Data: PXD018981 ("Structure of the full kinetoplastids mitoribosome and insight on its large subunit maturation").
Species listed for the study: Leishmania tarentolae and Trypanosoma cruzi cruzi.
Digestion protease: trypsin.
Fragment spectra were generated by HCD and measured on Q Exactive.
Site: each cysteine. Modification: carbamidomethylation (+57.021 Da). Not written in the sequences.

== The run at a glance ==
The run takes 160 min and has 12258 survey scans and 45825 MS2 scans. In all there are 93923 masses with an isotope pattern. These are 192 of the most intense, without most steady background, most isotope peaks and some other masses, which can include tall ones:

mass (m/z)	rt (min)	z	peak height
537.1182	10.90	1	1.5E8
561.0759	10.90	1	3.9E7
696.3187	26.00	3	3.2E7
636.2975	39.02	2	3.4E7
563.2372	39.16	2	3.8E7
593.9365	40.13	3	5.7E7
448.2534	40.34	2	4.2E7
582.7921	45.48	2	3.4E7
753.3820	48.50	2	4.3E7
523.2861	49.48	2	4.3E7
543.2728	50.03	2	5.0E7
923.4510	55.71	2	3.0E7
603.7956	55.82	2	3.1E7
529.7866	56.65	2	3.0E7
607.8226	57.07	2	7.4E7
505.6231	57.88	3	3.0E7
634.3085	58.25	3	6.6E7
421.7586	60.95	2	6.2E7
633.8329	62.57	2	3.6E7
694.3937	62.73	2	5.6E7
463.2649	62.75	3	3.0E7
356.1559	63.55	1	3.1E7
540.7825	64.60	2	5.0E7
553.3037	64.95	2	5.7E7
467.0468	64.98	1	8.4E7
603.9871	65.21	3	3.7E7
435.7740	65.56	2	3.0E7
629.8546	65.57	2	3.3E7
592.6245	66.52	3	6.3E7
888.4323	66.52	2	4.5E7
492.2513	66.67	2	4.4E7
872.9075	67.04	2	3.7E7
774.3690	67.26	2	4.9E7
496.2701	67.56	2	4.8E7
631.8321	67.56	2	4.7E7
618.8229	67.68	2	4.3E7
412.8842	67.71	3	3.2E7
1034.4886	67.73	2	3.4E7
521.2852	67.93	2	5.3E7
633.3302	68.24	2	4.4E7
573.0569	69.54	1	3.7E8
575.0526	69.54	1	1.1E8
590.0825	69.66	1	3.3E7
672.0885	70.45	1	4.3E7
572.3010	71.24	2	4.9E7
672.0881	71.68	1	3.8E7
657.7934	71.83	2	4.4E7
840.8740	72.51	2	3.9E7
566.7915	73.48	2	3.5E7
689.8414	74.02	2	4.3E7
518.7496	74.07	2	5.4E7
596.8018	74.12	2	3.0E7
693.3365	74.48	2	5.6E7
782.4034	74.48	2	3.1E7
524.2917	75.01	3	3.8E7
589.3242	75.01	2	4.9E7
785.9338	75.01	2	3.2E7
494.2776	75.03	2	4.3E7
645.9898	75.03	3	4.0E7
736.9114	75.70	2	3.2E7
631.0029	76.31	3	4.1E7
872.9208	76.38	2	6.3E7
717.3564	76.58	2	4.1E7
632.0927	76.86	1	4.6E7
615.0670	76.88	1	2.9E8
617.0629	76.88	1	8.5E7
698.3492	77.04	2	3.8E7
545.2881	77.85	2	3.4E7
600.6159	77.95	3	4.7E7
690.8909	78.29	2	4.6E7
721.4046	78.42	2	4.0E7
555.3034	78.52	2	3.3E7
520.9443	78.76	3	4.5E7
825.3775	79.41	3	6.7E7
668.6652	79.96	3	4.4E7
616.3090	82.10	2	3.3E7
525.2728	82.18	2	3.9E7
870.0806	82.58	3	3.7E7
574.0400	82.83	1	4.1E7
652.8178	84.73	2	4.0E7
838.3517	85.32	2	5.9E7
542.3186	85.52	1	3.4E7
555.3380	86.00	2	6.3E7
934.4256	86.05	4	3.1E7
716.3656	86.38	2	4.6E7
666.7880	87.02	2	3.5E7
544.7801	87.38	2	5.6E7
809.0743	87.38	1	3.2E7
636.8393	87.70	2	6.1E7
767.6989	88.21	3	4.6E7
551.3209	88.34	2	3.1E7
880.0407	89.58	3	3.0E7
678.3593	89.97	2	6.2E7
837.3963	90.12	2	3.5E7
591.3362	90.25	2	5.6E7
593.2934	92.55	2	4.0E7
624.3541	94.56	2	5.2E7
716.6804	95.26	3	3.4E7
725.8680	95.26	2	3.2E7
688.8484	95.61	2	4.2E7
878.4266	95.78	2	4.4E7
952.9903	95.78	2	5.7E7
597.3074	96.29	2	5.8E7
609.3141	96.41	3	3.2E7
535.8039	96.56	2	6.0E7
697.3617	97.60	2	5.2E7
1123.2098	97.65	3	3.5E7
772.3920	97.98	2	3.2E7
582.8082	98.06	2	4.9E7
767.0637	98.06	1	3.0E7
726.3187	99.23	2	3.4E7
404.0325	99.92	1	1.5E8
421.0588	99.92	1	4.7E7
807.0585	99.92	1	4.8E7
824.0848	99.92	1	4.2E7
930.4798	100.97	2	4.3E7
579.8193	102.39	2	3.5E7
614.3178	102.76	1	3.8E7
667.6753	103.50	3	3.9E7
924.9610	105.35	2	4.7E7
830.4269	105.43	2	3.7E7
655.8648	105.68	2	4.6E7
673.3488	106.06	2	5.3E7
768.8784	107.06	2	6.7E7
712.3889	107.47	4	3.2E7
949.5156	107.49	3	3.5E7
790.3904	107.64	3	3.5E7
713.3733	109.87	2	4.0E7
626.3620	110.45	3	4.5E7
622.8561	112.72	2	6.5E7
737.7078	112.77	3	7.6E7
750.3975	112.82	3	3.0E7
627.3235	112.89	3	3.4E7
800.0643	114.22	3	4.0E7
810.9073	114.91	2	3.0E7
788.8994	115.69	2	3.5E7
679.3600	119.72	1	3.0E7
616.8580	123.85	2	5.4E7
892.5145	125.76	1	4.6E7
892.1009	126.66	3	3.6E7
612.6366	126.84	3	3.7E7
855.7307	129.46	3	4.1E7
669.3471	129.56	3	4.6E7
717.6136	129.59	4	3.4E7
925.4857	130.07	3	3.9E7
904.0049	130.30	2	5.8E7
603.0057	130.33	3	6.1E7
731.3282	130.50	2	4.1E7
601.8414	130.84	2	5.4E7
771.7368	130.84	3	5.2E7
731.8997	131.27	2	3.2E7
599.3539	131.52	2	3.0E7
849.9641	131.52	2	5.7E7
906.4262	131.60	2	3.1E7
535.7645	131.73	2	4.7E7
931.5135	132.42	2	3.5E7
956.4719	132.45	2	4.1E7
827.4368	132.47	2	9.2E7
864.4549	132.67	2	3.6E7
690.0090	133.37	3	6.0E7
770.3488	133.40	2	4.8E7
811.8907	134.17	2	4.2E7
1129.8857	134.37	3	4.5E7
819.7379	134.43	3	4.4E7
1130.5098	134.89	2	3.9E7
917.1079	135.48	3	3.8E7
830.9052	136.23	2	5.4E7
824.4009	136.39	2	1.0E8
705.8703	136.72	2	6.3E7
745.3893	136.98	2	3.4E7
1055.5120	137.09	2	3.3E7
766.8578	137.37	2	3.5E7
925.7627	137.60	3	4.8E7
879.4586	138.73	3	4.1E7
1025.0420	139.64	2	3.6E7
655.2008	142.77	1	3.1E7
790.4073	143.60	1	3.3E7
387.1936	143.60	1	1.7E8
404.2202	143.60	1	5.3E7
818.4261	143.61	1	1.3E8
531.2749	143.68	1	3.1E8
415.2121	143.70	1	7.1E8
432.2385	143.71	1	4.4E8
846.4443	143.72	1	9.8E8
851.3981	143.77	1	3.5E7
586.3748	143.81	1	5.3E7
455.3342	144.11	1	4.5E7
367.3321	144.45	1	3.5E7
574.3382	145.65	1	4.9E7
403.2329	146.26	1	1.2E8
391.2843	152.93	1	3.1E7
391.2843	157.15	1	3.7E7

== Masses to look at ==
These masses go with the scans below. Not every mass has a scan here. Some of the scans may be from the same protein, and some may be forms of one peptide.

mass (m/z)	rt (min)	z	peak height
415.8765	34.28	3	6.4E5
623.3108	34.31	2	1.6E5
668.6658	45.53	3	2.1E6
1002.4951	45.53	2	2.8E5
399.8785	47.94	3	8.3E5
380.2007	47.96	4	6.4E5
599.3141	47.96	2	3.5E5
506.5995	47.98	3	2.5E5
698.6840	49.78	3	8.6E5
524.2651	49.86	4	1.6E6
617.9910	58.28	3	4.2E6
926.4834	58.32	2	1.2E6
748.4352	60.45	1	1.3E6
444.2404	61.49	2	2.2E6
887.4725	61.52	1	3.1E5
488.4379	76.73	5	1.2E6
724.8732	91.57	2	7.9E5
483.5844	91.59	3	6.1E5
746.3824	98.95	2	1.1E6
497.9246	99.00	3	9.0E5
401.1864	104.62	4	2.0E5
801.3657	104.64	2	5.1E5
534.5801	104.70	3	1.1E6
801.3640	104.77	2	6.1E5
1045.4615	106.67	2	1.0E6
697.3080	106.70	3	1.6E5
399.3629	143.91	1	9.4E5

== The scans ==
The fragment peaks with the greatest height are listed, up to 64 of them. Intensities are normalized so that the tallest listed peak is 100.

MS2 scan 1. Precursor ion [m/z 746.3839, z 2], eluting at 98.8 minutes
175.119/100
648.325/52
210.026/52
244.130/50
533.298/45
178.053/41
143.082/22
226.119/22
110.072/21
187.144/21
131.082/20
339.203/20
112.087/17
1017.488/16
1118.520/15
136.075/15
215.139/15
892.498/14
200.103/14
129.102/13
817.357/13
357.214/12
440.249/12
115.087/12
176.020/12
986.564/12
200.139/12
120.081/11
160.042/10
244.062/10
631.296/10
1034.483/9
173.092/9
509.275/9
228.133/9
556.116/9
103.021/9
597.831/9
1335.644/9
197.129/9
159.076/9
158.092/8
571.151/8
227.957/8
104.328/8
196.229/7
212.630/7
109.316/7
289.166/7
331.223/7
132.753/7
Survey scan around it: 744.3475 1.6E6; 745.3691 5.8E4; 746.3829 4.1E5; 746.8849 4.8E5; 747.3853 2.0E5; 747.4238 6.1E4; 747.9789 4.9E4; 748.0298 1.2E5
Ion assignments:
175.119 → y1
331.223 → y2
533.298 → y4
648.325 → y5
143.082 → b2
244.130 → b3
357.214 → b4
158.092 → y1-NH3
631.296 → y5-NH3
817.357 → y7-NH3
1017.488 → y9-NH3
1118.520 → y10-NH3
226.119 → b3-H2O
339.203 → b4-H2O
440.249 → b5-H2O
115.087 → a2
173.092 → int. AT
187.144 → int. TL-CO
197.129 → int. TL-H2O
215.139 → int. TL
112.087 → imm. R-NH3
Match: AATLTSLADDAMRR (99%)
Source protein: Uncharacterized protein (LtaPh_2205300, A0A640KGD8)

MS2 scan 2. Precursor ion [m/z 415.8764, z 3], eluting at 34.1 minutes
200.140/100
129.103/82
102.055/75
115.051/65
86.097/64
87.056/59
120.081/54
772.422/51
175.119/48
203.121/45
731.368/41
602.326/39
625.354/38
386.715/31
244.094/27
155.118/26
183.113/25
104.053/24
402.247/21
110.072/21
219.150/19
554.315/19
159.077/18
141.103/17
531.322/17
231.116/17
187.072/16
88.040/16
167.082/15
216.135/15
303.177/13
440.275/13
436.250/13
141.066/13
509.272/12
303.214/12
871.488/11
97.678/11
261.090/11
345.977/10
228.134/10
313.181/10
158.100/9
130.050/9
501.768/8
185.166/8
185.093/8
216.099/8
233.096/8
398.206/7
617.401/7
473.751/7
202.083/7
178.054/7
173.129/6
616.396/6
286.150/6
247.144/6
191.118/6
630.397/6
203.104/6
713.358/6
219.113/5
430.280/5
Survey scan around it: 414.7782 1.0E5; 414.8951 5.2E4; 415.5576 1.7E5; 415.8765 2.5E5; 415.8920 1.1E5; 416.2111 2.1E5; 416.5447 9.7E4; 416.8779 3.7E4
Ion assignments:
175.119 → y1
303.214 → y2
440.275 → y3
554.315 → y4
625.354 → y5
313.181 → y5^2+
772.422 → y6
386.715 → y6^2+
871.488 → y7
436.250 → y7^2+
501.768 → y8^2+
115.051 → b2
244.094 → b3
87.056 → a2
216.099 → a3
102.055 → imm. E
104.053 → imm. M
110.072 → imm. H
120.081 → imm. F
Match: GGEMVFANHKR (99%)
Source protein: Uncharacterized protein (LtaPh_2205300, A0A640KGD8)

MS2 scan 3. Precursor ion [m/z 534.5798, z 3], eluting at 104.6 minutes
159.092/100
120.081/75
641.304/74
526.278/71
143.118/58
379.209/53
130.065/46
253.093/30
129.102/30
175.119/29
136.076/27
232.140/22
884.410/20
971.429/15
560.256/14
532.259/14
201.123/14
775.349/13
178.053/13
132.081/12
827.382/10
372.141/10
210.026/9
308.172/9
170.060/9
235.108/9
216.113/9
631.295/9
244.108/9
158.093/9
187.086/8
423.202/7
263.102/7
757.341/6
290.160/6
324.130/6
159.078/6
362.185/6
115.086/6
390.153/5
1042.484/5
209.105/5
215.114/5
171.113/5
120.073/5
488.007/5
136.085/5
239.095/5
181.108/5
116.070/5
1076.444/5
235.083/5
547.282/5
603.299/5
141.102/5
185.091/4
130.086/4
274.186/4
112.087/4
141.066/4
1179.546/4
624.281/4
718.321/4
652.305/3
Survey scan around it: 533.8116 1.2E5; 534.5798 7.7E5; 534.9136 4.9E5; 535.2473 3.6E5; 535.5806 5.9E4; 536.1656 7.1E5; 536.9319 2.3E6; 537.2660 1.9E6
Ion assignments:
175.119 → y1
232.140 → y2
379.209 → y3
526.278 → y4
641.304 → y5
827.382 → y6
884.410 → y7
971.429 → y8
1042.484 → y9
1179.546 → y10
171.113 → b2
308.172 → b3
423.202 → b4
560.256 → b5
631.295 → b6
718.321 → b7
775.349 → b8
1076.444 → b10
158.093 → y1-NH3
215.114 → y2-NH3
362.185 → y3-NH3
624.281 → y5-NH3
290.160 → b3-H2O
757.341 → b8-H2O
143.118 → a2
532.259 → a5
603.299 → a6
141.066 → int. AS-H2O
159.078 → int. AS
181.108 → int. HA-CO
209.105 → int. HA
216.113 → int. GW-CO
235.108 → int. DF-CO
244.108 → int. GW
253.093 → int. HD
263.102 → int. DF
324.130 → int. DHA
390.153 → int. HDH
112.087 → imm. R-NH3
120.081 → imm. F
159.092 → imm. W
Match: GLHDHASGWDFFGR (99%)
Source protein: Uncharacterized protein (LtaPh_2205300, A0A640KGD8)

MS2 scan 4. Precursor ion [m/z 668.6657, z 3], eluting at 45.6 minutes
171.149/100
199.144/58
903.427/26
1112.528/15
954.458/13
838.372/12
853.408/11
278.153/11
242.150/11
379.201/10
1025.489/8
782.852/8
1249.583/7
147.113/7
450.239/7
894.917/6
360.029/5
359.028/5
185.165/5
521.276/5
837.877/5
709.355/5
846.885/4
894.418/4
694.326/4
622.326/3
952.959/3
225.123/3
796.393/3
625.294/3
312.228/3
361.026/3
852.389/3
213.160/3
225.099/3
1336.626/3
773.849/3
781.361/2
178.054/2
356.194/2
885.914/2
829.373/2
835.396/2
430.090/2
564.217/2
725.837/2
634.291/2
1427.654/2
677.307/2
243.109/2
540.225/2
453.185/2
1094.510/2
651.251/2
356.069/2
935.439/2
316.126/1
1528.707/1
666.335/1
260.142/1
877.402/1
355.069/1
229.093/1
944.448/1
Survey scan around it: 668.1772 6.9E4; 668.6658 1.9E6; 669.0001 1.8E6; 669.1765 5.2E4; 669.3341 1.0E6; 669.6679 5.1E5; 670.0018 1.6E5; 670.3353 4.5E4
Ion assignments:
147.113 → y1
278.153 → y2
379.201 → y3
450.239 → y4
521.276 → y5
622.326 → y6
709.355 → y7
796.393 → y8
853.408 → y9
954.458 → y10
1025.489 → y11
1112.528 → y12
1249.583 → y13
625.294 → y13^2+
1336.626 → y14
725.837 → y15^2+
782.852 → y16^2+
846.885 → y17^2+
903.427 → y18^2+
952.959 → y19^2+
199.144 → b2
312.228 → b3
260.142 → y2-H2O
835.396 → y9-H2O
1094.510 → y12-H2O
773.849 → y16-H2O^2+
837.877 → y17-H2O^2+
838.372 → y17-NH3^2+
894.418 → y18-H2O^2+
894.917 → y18-NH3^2+
944.448 → y19-NH3^2+
171.149 → a2
185.165 → int. VL-CO
213.160 → int. VL
225.099 → int. SH
229.093 → int. NN
242.150 → int. LQ
243.109 → int. QN
316.126 → int. NNS
356.194 → int. LQN
453.185 → int. NNSH
Match: VVLQNNSHSATGSSTAATMK (99%)
Source protein: Uncharacterized protein (LtaPh_2205300, A0A640KGD8)

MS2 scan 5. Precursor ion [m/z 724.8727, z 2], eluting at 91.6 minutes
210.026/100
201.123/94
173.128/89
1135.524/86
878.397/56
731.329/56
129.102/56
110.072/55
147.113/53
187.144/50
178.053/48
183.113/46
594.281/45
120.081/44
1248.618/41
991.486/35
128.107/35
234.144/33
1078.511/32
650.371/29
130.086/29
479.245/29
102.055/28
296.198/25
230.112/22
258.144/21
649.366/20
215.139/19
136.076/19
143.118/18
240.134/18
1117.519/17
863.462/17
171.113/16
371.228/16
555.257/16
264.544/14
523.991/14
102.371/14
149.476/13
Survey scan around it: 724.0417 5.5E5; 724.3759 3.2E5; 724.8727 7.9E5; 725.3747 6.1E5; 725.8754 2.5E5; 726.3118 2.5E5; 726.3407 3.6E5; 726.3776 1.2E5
Ion assignments:
147.113 → y1
234.144 → y2
479.245 → y5
731.329 → y7
878.397 → y8
991.486 → y9
1078.511 → y10
1135.524 → y11
1248.618 → y12
201.123 → b2
371.228 → b4
129.102 → y1-H2O
130.086 → y1-NH3
1117.519 → y11-H2O
183.113 → b2-H2O
296.198 → b3-H2O
173.128 → a2
143.118 → int. IG-CO
171.113 → int. IG
187.144 → int. TI-CO
215.139 → int. TI
240.134 → int. IGS-H2O
258.144 → int. IGS
110.072 → imm. H
120.081 → imm. F
Match: VTIGSLFHDTGSSK (99%)
Source protein: Uncharacterized protein (LtaPh_2205300, A0A640KGD8)

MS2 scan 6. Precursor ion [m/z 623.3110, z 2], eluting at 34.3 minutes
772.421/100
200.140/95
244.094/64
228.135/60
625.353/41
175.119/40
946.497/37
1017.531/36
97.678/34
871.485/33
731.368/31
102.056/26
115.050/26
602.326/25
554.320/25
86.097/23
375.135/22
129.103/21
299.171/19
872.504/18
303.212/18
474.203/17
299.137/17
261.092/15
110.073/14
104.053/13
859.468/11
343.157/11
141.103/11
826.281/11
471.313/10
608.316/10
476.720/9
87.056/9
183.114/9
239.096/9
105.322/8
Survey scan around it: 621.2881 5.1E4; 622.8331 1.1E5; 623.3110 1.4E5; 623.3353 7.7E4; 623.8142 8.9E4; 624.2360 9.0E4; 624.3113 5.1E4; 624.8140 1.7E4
Same neutral mass as scan 2, in a different charge state and at about the same time. Recurring here: that scan's b2, b3, y1, y2, y4, y5, y6 and y7.
Ion assignments:
175.119 → y1
303.212 → y2
554.320 → y4
625.353 → y5
772.421 → y6
871.485 → y7
115.050 → b2
244.094 → b3
375.135 → b4
474.203 → b5
87.056 → a2
261.092 → int. EM
102.056 → imm. E
104.053 → imm. M
110.073 → imm. H
Match: GGEMVFANHKR (99%)
Source protein: Uncharacterized protein (LtaPh_2205300, A0A640KGD8)
Likely also present: NIASKEAEVQR (2+), giving b2 228.135, b3 299.171, y5 602.326, y6 731.368, y7 859.468, y8 946.497, y9 1017.531

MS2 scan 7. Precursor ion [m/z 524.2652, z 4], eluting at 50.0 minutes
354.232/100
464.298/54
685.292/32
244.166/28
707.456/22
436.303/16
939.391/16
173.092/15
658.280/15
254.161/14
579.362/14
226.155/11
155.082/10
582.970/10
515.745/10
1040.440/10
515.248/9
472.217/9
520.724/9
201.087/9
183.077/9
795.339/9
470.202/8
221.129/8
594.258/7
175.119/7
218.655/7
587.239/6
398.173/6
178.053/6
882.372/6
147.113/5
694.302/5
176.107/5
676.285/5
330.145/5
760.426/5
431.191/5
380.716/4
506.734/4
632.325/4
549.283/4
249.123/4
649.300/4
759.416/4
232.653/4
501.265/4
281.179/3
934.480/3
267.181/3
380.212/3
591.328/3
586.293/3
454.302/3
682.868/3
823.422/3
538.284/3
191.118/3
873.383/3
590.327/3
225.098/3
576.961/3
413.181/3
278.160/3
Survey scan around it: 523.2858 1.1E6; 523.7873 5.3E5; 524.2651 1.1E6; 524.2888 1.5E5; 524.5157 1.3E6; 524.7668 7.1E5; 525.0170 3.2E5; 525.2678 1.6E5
Ion assignments:
147.113 → y1
244.166 → y2
454.302 → y4
707.456 → y6
354.232 → y6^2+
682.868 → y12^2+
501.265 → y13^3+
823.422 → y15^2+
549.283 → y15^3+
582.970 → y16^3+
201.087 → b2
694.302 → b13^2+
226.155 → y2-H2O
183.077 → b2-H2O
330.145 → b3-H2O
431.191 → b4-H2O
685.292 → b13-H2O^2+
173.092 → a2
221.129 → int. FT-CO
225.098 → int. SH
249.123 → int. FT
254.161 → int. PR
464.298 → int. PRPI
472.217 → int. DAER
Match: EAFTGSHADAERDPRPIPK (99%)
Source protein: Uncharacterized protein (LtaPh_2205300, A0A640KGD8)

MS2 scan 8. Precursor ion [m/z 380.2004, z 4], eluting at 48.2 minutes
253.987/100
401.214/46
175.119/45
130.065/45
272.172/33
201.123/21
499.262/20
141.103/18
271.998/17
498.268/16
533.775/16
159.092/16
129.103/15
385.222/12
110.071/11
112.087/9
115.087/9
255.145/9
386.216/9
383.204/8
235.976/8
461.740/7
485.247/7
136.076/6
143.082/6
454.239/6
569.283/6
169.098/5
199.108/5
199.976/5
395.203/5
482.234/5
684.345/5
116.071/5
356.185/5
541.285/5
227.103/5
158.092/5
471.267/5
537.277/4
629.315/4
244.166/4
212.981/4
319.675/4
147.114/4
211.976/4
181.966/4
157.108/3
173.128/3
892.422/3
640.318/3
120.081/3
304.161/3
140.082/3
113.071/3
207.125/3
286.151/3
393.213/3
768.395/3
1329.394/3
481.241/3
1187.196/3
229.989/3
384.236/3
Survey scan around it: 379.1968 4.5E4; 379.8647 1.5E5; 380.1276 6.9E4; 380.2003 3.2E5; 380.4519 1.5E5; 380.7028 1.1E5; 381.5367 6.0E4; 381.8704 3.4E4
Ion assignments:
175.119 → y1
272.172 → y2
386.216 → y3
629.315 → y5
393.213 → y6^2+
461.740 → y7^2+
385.222 → b3
499.262 → b4
157.108 → y1-H2O
158.092 → y1-NH3
255.145 → y2-NH3
768.395 → y6-NH3
482.234 → b4-NH3
201.123 → a2
471.267 → a4
384.236 → int. LRN
110.071 → imm. H
112.087 → imm. R-NH3
159.092 → imm. W
Match: DLRNPHRGWNPR (99%)
Source protein: Uncharacterized protein (LtaPh_2205300, A0A640KGD8)
Likely also present: APERWPPER (3+), giving b2 169.098, y2 304.161, y3 401.214, b4 454.239, y4 498.268, b5 640.318, y5 684.345

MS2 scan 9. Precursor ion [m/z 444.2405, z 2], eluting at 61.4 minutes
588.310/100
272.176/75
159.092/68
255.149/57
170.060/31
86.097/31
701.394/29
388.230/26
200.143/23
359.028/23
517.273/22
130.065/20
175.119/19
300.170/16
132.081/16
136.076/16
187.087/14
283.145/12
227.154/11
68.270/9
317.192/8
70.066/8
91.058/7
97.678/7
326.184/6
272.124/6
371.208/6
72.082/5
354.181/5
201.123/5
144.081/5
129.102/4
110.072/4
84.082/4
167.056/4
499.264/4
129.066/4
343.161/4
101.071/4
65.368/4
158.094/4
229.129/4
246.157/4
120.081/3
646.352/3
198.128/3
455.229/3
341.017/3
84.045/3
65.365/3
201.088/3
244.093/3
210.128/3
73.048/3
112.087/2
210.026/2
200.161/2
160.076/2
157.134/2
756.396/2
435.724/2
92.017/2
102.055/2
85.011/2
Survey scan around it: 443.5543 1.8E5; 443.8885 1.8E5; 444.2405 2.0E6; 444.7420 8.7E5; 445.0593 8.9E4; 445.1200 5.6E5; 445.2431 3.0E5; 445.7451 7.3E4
Ion assignments:
175.119 → y1
246.157 → y2
317.192 → y3
388.230 → y4
517.273 → y5
588.310 → y6
701.394 → y7
300.170 → b2
371.208 → b3
158.094 → y1-NH3
229.129 → y2-NH3
499.264 → y5-H2O
272.176 → a2
435.724 → prec-NH3^2+
201.088 → int. AE
272.124 → int. AEA
343.161 → int. AEAA
84.045 → imm. E-H2O
86.097 → imm. L/I
102.055 → imm. E
112.087 → imm. R-NH3
159.092 → imm. W
Match: WLAEAAAR (99%)
Source protein: Uncharacterized protein (LtaPh_2205300, A0A640KGD8)

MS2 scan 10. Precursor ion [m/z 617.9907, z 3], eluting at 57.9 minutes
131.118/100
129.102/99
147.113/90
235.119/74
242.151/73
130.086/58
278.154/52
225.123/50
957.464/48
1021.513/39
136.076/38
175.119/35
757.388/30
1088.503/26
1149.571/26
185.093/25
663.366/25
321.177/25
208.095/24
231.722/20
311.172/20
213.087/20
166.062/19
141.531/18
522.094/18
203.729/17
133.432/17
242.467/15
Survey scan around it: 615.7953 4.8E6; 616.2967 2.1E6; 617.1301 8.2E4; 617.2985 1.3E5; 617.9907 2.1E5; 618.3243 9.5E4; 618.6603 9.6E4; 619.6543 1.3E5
Ion assignments:
147.113 → y1
321.177 → y3
225.123 → y4^2+
663.366 → y6
1021.513 → y10
1149.571 → y11
242.151 → b2
129.102 → y1-H2O
130.086 → y1-NH3
757.388 → b15-H2O^2+
Match: LQGAVPHQSGVDTLQSSK (90%)
Source protein: Uncharacterized protein (LtaPh_2205300, A0A640KGD8)

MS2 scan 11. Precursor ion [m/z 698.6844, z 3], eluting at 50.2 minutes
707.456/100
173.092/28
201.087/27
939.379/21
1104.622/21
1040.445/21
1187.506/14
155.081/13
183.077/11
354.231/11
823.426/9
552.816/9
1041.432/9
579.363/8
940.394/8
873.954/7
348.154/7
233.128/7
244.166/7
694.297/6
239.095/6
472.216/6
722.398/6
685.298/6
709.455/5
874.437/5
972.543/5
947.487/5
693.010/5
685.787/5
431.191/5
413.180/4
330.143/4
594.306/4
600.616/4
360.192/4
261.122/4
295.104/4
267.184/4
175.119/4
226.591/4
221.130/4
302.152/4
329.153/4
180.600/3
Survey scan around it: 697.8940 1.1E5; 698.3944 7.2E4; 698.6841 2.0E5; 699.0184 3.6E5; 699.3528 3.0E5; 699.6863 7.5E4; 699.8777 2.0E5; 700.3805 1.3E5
The same neutral mass as scan 7, in a different charge state and at about the same time. The peaks in common include that scan's b2, b13^2+, y2, y6, y6^2+ and y15^2+.
Ion assignments:
244.166 → y2
707.456 → y6
354.231 → y6^2+
823.426 → y15^2+
873.954 → y16^2+
947.487 → y17^2+
201.087 → b2
348.154 → b3
694.297 → b13^2+
183.077 → b2-H2O
330.143 → b3-H2O
431.191 → b4-H2O
685.298 → b13-H2O^2+
685.787 → b13-NH3^2+
173.092 → a2
693.010 → prec-NH3^3+
472.216 → int. DAER
Match: EAFTGSHADAERDPRPIPK (90%)
Source protein: Uncharacterized protein (LtaPh_2205300, A0A640KGD8)

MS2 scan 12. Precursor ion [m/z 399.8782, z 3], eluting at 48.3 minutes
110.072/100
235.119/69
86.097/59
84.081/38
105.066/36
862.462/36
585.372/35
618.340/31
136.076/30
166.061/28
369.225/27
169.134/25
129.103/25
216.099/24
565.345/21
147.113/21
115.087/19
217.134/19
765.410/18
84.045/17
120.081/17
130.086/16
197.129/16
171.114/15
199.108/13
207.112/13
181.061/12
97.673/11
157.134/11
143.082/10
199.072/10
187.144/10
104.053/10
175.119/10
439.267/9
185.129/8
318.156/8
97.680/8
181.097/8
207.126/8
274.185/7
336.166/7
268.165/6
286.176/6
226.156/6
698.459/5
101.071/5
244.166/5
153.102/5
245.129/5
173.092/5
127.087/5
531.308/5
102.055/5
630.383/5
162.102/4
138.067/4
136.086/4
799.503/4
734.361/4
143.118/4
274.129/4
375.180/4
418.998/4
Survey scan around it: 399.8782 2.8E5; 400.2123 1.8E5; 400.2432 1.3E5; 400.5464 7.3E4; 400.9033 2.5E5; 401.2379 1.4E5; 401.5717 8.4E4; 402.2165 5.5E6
Ion assignments:
147.113 → y1
244.166 → y2
531.308 → y4
618.340 → y5
765.410 → y6
862.462 → y7
199.108 → b2
336.166 → b3
129.103 → y1-H2O
130.086 → y1-NH3
226.156 → y2-H2O
181.097 → b2-H2O
318.156 → b3-H2O
171.114 → a2
375.180 → int. SMR
84.081 → imm. K-NH3
104.053 → imm. M
110.072 → imm. H
120.081 → imm. F
Match: TPHPFSMRPK (99%)
Source protein: Uncharacterized protein (LtaPh_2205300, A0A640KGD8)

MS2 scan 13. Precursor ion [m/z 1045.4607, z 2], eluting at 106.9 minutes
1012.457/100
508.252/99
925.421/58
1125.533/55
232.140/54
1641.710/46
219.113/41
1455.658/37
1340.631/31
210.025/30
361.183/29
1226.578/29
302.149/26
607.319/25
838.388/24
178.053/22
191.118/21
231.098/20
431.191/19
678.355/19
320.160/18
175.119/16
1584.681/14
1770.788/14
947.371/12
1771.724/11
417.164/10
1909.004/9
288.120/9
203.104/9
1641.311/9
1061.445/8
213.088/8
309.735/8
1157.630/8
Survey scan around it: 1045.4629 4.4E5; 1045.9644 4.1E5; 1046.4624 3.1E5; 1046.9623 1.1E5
Ion assignments:
175.119 → y1
232.140 → y2
361.183 → y3
508.252 → y4
607.319 → y5
678.355 → y6
838.388 → y7
925.421 → y8
1012.457 → y9
1125.533 → y10
1226.578 → y11
1340.631 → y12
1455.658 → y13
1584.681 → y14
1641.710 → y15
219.113 → b2
320.160 → b3
302.149 → b3-H2O
431.191 → b4-H2O
947.371 → b9-H2O
1061.445 → b10-NH3
191.118 → a2
203.104 → int. TE-CO
213.088 → int. TE-H2O
231.098 → int. TE
288.120 → int. TEG
417.164 → int. TEGE
Match: FATEGEDNTLSSCAVFEGR (99%)
Source protein: Uncharacterized protein (LtaPh_2205300, A0A640KGD8)

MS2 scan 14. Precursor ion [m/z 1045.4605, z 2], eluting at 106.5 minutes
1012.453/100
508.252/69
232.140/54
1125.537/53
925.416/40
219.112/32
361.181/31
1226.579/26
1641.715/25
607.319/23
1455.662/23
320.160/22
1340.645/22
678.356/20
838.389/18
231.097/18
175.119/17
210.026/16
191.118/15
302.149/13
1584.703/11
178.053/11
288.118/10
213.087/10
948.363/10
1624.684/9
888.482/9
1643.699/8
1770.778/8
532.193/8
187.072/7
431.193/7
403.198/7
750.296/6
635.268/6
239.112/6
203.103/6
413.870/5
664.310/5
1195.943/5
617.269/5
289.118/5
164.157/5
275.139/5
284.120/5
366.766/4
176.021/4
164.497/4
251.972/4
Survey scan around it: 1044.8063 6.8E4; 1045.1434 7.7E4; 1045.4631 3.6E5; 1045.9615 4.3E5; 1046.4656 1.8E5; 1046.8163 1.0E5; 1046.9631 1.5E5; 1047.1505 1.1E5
Same precursor as scan 13 and at about the same time. Shared peaks include that scan's y7, y8, y9, y10, y11, y13, y14 and y15.
Ion assignments:
175.119 → y1
232.140 → y2
361.181 → y3
508.252 → y4
607.319 → y5
678.356 → y6
838.389 → y7
925.416 → y8
1012.453 → y9
1125.537 → y10
1226.579 → y11
1455.662 → y13
1584.703 → y14
1641.715 → y15
1770.778 → y16
219.112 → b2
320.160 → b3
635.268 → b6
750.296 → b7
1624.684 → y15-NH3
302.149 → b3-H2O
431.193 → b4-H2O
948.363 → b9-NH3
191.118 → a2
187.072 → int. EG
203.103 → int. TE-CO
213.087 → int. TE-H2O
231.097 → int. TE
288.118 → int. TEG
Match: FATEGEDNTLSSCAVFEGR (99%)
Source protein: Uncharacterized protein (LtaPh_2205300, A0A640KGD8)

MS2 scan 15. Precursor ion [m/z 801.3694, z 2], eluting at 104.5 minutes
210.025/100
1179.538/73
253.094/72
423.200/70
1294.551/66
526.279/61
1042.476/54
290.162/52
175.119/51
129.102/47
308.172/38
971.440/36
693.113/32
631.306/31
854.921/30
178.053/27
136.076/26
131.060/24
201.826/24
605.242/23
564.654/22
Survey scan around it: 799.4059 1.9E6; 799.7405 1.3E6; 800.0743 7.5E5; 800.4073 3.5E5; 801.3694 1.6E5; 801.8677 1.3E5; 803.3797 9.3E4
Same neutral mass as scan 3, in a different charge state and at about the same time. Recurring here: scan 3's b3, b4, y1, y4, y8, y9 and y10.
Ion assignments:
175.119 → y1
526.279 → y4
971.440 → y8
1042.476 → y9
1179.538 → y10
1294.551 → y11
308.172 → b3
423.200 → b4
290.162 → b3-H2O
253.094 → int. HD
Match: GLHDHASGWDFFGR (90%)
Source protein: Uncharacterized protein (LtaPh_2205300, A0A640KGD8)

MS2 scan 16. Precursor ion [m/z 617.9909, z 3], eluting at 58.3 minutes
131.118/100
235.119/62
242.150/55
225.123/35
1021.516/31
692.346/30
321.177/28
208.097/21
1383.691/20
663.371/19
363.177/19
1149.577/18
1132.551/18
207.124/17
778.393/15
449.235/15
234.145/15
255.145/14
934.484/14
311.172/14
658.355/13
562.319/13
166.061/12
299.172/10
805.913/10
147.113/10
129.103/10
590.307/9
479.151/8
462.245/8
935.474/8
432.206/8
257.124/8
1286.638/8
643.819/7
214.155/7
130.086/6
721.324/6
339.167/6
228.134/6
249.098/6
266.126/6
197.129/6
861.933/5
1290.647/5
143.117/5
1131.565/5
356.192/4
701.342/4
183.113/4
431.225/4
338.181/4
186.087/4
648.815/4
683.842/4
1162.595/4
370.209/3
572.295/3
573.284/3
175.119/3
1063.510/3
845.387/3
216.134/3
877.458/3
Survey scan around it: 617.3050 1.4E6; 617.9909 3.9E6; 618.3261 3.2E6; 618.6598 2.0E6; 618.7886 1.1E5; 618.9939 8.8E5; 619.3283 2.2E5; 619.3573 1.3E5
The same precursor as scan 10 and at about the same time. Recurring here: that scan's b2, y1, y3, y4^2+, y6, y10 and y11.
Ion assignments:
147.113 → y1
234.145 → y2
321.177 → y3
449.235 → y4
225.123 → y4^2+
562.319 → y5
663.371 → y6
778.393 → y7
877.458 → y8
934.484 → y9
1021.516 → y10
1149.577 → y11
1286.638 → y12
643.819 → y12^2+
1383.691 → y13
692.346 → y13^2+
805.913 → y16^2+
242.150 → b2
299.172 → b3
370.209 → b4
1290.647 → b13
129.103 → y1-H2O
130.086 → y1-NH3
216.134 → y2-H2O
431.225 → y4-H2O
432.206 → y4-NH3
1131.565 → y11-H2O
1132.551 → y11-NH3
683.842 → y13-NH3^2+
214.155 → a2
186.087 → int. QG
197.129 → int. VP
207.124 → int. PH-CO
228.134 → int. GAV
235.119 → int. PH
257.124 → int. QGA
266.126 → int. HQ
356.192 → int. QGAV
363.177 → int. PHQ
462.245 → int. VPHQ
Match: LQGAVPHQSGVDTLQSSK (99%)
Source protein: Uncharacterized protein (LtaPh_2205300, A0A640KGD8)

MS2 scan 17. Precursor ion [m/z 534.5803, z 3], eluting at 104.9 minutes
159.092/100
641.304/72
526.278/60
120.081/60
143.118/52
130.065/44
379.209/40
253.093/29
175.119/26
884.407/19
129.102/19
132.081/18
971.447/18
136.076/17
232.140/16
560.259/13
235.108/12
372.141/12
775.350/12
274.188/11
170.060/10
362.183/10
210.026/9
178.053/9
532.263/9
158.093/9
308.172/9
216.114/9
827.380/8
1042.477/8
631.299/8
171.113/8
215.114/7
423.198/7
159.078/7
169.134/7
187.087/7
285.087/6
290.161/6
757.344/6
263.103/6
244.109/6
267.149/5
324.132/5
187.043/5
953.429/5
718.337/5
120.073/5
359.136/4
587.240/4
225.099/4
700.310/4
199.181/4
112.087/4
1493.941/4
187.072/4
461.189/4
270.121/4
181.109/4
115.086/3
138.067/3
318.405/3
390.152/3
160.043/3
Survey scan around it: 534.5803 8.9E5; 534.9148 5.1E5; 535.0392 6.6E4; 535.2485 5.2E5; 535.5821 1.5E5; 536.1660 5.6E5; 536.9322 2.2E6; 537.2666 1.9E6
Same precursor as scan 3 and at about the same time. Recurring here: that scan's y2, y3, y4, y5, y6, y7, y8 and y9.
Ion assignments:
175.119 → y1
232.140 → y2
379.209 → y3
526.278 → y4
641.304 → y5
827.380 → y6
884.407 → y7
971.447 → y8
1042.477 → y9
171.113 → b2
308.172 → b3
423.198 → b4
560.259 → b5
631.299 → b6
775.350 → b8
158.093 → y1-NH3
215.114 → y2-NH3
362.183 → y3-NH3
953.429 → y8-H2O
290.161 → b3-H2O
700.310 → b7-H2O
757.344 → b8-H2O
143.118 → a2
532.263 → a5
159.078 → int. AS
216.114 → int. GW-CO
225.099 → int. HD-CO
235.108 → int. DF-CO
244.109 → int. GW
253.093 → int. HD
263.103 → int. DF
324.132 → int. DHA
359.136 → int. GWD
390.152 → int. HDH
461.189 → int. HDHA
112.087 → imm. R-NH3
120.081 → imm. F
159.092 → imm. W
Match: GLHDHASGWDFFGR (99%)
Source protein: Uncharacterized protein (LtaPh_2205300, A0A640KGD8)

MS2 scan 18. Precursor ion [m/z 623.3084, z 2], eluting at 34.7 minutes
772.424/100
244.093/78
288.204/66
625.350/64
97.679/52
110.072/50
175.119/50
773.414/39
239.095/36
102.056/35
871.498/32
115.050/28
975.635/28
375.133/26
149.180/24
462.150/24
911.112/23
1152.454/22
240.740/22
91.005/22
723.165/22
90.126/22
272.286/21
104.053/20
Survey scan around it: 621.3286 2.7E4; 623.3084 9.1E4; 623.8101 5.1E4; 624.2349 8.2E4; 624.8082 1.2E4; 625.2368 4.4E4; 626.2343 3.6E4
Same neutral mass as scan 2, at another charge. The peaks in common include scan 2's b2, b3, y1, y5, y6 and y7.
Ion assignments:
175.119 → y1
625.350 → y5
772.424 → y6
871.498 → y7
115.050 → b2
244.093 → b3
375.133 → b4
102.056 → imm. E
104.053 → imm. M
110.072 → imm. H
Match: GGEMVFANHKR (90%)
Source protein: Uncharacterized protein (LtaPh_2205300, A0A640KGD8)

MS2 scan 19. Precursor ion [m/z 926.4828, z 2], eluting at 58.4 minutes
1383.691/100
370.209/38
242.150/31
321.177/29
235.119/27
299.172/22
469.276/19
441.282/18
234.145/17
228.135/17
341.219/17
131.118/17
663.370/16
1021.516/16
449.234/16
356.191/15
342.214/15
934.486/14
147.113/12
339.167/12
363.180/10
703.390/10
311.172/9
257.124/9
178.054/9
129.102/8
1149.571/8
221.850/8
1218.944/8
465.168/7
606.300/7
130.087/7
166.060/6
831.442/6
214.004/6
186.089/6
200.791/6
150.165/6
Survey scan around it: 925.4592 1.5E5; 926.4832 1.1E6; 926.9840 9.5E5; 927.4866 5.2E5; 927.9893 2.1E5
The same neutral mass as scan 16, at another charge and at about the same time. Recurring here: that scan's y2, y3, y4, y6, y9, y10, y11 and y13.
Ion assignments:
147.113 → y1
234.145 → y2
321.177 → y3
449.234 → y4
663.370 → y6
934.486 → y9
1021.516 → y10
1149.571 → y11
1383.691 → y13
242.150 → b2
299.172 → b3
370.209 → b4
469.276 → b5
703.390 → b7
831.442 → b8
129.102 → y1-H2O
130.087 → y1-NH3
342.214 → a4
441.282 → a5
186.089 → int. QG
228.135 → int. GAV
235.119 → int. PH
257.124 → int. QGA
356.191 → int. QGAV
363.180 → int. PHQ
606.300 → int. PHQSGV
Match: LQGAVPHQSGVDTLQSSK (99%)
Source protein: Uncharacterized protein (LtaPh_2205300, A0A640KGD8)

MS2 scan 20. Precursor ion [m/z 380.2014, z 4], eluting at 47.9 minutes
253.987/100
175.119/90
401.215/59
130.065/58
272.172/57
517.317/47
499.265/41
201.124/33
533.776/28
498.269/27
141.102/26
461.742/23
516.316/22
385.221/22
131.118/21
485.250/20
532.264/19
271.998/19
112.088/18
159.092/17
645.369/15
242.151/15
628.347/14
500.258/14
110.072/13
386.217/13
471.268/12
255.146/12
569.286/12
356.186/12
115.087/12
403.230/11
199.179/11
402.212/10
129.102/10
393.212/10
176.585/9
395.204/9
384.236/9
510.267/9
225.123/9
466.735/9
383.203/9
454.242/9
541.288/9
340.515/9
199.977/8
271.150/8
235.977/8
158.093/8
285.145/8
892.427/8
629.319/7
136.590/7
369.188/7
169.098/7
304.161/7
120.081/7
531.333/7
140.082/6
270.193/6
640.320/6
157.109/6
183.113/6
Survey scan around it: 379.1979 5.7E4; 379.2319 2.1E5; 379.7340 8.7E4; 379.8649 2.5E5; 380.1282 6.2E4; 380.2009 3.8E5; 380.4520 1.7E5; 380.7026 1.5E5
Same precursor as scan 8 and at about the same time. Recurring here: scan 8's b3, b4, y1, y2, y3, y5, y6^2+ and y7^2+.
Ion assignments:
175.119 → y1
272.172 → y2
136.590 → y2^2+
386.217 → y3
629.319 → y5
393.212 → y6^2+
461.742 → y7^2+
510.267 → y8^2+
340.515 → y8^3+
385.221 → b3
499.265 → b4
157.109 → y1-H2O
158.093 → y1-NH3
255.146 → y2-NH3
369.188 → y3-NH3
201.124 → a2
471.268 → a4
384.236 → int. LRN
110.072 → imm. H
112.088 → imm. R-NH3
159.092 → imm. W
Match: DLRNPHRGWNPR (99%)
Source protein: Uncharacterized protein (LtaPh_2205300, A0A640KGD8)
Likely also present: APERWPPER (3+), giving b2 169.098, y2 304.161, y3 401.215, b4 454.242, y4 498.269, b5 640.320

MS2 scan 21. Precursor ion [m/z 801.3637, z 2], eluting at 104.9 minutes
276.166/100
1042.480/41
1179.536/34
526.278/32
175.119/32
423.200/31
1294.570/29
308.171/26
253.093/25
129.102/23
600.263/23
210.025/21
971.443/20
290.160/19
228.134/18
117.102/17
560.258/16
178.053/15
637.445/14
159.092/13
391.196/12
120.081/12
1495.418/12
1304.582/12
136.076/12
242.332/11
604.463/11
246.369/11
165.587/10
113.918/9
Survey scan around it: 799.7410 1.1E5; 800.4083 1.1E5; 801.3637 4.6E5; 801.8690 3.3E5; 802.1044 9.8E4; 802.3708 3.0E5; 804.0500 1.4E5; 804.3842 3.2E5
The same neutral mass as scan 3, in a different charge state and at about the same time. Recurring here: scan 3's b3, b4, b5, y1, y4, y8, y9 and y10.
Ion assignments:
175.119 → y1
526.278 → y4
971.443 → y8
1042.480 → y9
1179.536 → y10
1294.570 → y11
308.171 → b3
423.200 → b4
560.258 → b5
290.160 → b3-H2O
253.093 → int. HD
120.081 → imm. F
159.092 → imm. W
Match: GLHDHASGWDFFGR (90%)
Source protein: Uncharacterized protein (LtaPh_2205300, A0A640KGD8)

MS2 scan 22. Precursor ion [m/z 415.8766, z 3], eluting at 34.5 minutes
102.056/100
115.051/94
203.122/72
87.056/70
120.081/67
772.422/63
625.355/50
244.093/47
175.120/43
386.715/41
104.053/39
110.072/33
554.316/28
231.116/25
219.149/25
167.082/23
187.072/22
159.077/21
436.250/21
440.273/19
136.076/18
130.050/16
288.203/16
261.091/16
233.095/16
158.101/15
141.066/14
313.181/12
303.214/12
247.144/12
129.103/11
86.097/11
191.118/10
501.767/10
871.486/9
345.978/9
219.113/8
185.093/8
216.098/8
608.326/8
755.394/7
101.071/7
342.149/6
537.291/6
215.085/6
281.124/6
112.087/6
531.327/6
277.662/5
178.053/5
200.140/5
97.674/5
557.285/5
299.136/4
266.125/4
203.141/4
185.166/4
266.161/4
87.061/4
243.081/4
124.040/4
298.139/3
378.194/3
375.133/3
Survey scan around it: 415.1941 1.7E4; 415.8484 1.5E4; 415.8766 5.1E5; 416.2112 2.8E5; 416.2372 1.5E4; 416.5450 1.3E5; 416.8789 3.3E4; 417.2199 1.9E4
The same neutral mass as scan 6, at another charge and at about the same time. The peaks in common include scan 6's b3, b4, y1, y2, y4, y5, y6 and y7.
Ion assignments:
175.120 → y1
303.214 → y2
440.273 → y3
554.316 → y4
277.662 → y4^2+
625.355 → y5
313.181 → y5^2+
772.422 → y6
386.715 → y6^2+
871.486 → y7
436.250 → y7^2+
501.767 → y8^2+
115.051 → b2
244.093 → b3
375.133 → b4
537.291 → y4-NH3
608.326 → y5-NH3
755.394 → y6-NH3
557.285 → y9-H2O^2+
87.056 → a2
216.098 → a3
159.077 → int. GE-CO
187.072 → int. GE
191.118 → int. FA-CO
203.122 → int. MV-CO
219.113 → int. FA
219.149 → int. VF-CO
231.116 → int. MV
233.095 → int. EM-CO
243.081 → int. EM-H2O
247.144 → int. VF
261.091 → int. EM
266.161 → int. HK
102.056 → imm. E
104.053 → imm. M
110.072 → imm. H
112.087 → imm. R-NH3
120.081 → imm. F
Match: GGEMVFANHKR (99%)
Source protein: Uncharacterized protein (LtaPh_2205300, A0A640KGD8)

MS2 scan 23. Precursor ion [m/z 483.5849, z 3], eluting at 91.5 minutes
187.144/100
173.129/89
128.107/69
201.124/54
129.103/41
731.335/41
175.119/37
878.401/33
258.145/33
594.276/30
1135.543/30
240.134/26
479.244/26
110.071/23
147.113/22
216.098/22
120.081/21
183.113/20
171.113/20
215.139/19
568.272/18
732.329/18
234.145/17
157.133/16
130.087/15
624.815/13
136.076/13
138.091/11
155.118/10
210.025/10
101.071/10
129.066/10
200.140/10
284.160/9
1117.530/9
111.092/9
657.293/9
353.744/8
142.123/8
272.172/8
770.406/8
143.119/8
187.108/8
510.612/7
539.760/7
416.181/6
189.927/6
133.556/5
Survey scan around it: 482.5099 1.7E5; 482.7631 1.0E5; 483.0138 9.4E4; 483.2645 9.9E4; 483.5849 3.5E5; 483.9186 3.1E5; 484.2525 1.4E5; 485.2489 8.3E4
Same neutral mass as scan 5, in a different charge state and at about the same time. Recurring here: scan 5's b2, y1, y2, y5, y7, y8 and y11.
Ion assignments:
147.113 → y1
234.145 → y2
479.244 → y5
594.276 → y6
731.335 → y7
878.401 → y8
539.760 → y10^2+
1135.543 → y11
568.272 → y11^2+
624.815 → y12^2+
201.124 → b2
129.103 → y1-H2O
130.087 → y1-NH3
1117.530 → y11-H2O
183.113 → b2-H2O
173.129 → a2
143.119 → int. IG-CO
171.113 → int. IG
187.144 → int. TI-CO
215.139 → int. TI
240.134 → int. IGS-H2O
258.145 → int. IGS
110.071 → imm. H
120.081 → imm. F
Match: VTIGSLFHDTGSSK (99%)
Source protein: Uncharacterized protein (LtaPh_2205300, A0A640KGD8)

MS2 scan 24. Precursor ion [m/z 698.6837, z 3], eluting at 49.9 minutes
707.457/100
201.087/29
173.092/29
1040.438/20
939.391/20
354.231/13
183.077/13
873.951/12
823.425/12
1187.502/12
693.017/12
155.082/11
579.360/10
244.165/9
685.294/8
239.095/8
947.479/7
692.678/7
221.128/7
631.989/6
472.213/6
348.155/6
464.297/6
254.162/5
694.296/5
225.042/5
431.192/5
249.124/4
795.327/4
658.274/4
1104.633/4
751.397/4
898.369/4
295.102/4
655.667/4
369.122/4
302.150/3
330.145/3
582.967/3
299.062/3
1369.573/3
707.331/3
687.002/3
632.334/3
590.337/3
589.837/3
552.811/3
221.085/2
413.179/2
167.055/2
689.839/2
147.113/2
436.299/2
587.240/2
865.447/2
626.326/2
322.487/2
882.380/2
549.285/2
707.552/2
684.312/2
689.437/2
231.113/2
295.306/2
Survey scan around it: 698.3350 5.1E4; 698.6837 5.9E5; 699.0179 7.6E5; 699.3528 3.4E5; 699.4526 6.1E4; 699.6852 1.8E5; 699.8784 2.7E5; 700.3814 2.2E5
The same precursor as scan 11 and at about the same time. Shared peaks include that scan's b3, b13^2+, y2, y6, y6^2+, y15^2+, y16^2+ and y17^2+.
Ion assignments:
147.113 → y1
244.165 → y2
707.457 → y6
354.231 → y6^2+
589.837 → y10^2+
751.397 → y13^2+
823.425 → y15^2+
873.951 → y16^2+
582.967 → y16^3+
947.479 → y17^2+
631.989 → y17^3+
655.667 → y18^3+
201.087 → b2
348.155 → b3
694.296 → b13^2+
183.077 → b2-H2O
330.145 → b3-H2O
431.192 → b4-H2O
898.369 → b9-H2O
1369.573 → b13-H2O
685.294 → b13-H2O^2+
173.092 → a2
692.678 → prec-H2O^3+
221.128 → int. FT-CO
231.113 → int. FT-H2O
249.124 → int. FT
254.162 → int. PR
464.297 → int. PRPI
472.213 → int. DAER
590.337 → y10^2+ iso1
693.017 → prec-H2O^3+ iso1
Match: EAFTGSHADAERDPRPIPK (90%)
Source protein: Uncharacterized protein (LtaPh_2205300, A0A640KGD8)

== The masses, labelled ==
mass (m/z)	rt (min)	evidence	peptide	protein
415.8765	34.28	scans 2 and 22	GGEMVFANHKR	Uncharacterized protein (A0A640KGD8)
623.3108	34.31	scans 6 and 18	GGEMVFANHKR	Uncharacterized protein (A0A640KGD8)
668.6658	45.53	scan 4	VVLQNNSHSATGSSTAATMK	Uncharacterized protein (A0A640KGD8)
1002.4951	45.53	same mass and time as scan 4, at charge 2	VVLQNNSHSATGSSTAATMK	Uncharacterized protein (A0A640KGD8)
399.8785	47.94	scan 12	TPHPFSMRPK	Uncharacterized protein (A0A640KGD8)
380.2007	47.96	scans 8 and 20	DLRNPHRGWNPR	Uncharacterized protein (A0A640KGD8)
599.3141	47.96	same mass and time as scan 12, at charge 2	TPHPFSMRPK	Uncharacterized protein (A0A640KGD8)
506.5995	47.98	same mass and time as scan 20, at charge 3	DLRNPHRGWNPR	Uncharacterized protein (A0A640KGD8)
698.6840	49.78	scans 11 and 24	EAFTGSHADAERDPRPIPK	Uncharacterized protein (A0A640KGD8)
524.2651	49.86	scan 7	EAFTGSHADAERDPRPIPK	Uncharacterized protein (A0A640KGD8)
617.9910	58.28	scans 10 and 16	LQGAVPHQSGVDTLQSSK	Uncharacterized protein (A0A640KGD8)
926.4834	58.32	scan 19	LQGAVPHQSGVDTLQSSK	Uncharacterized protein (A0A640KGD8)
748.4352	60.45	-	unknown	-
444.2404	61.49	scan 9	WLAEAAAR	Uncharacterized protein (A0A640KGD8)
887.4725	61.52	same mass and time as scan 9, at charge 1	WLAEAAAR	Uncharacterized protein (A0A640KGD8)
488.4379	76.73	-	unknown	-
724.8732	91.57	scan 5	VTIGSLFHDTGSSK	Uncharacterized protein (A0A640KGD8)
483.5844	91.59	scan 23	VTIGSLFHDTGSSK	Uncharacterized protein (A0A640KGD8)
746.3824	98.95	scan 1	AATLTSLADDAMRR	Uncharacterized protein (A0A640KGD8)
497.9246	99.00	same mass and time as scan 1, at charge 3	AATLTSLADDAMRR	Uncharacterized protein (A0A640KGD8)
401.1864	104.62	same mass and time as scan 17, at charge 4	GLHDHASGWDFFGR	Uncharacterized protein (A0A640KGD8)
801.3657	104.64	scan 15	GLHDHASGWDFFGR	Uncharacterized protein (A0A640KGD8)
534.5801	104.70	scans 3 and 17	GLHDHASGWDFFGR	Uncharacterized protein (A0A640KGD8)
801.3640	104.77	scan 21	GLHDHASGWDFFGR	Uncharacterized protein (A0A640KGD8)
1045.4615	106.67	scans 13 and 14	FATEGEDNTLSSCAVFEGR	Uncharacterized protein (A0A640KGD8)
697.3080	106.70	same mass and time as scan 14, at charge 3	FATEGEDNTLSSCAVFEGR	Uncharacterized protein (A0A640KGD8)
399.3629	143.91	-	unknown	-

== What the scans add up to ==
- Scans 1, 2, 3, 4, 5, 6, 7, 8, 9, 10, 11, 12, 13, 14, 15, 16, 17, 18, 19, 20, 21, 22, 23 and 24: 11 peptides of Uncharacterized protein (LtaPh_2205300, A0A640KGD8). These scans cover residues 263-270, 309-322, 681-737, 780-793, 804-857 and 861-872 of its 892 residues.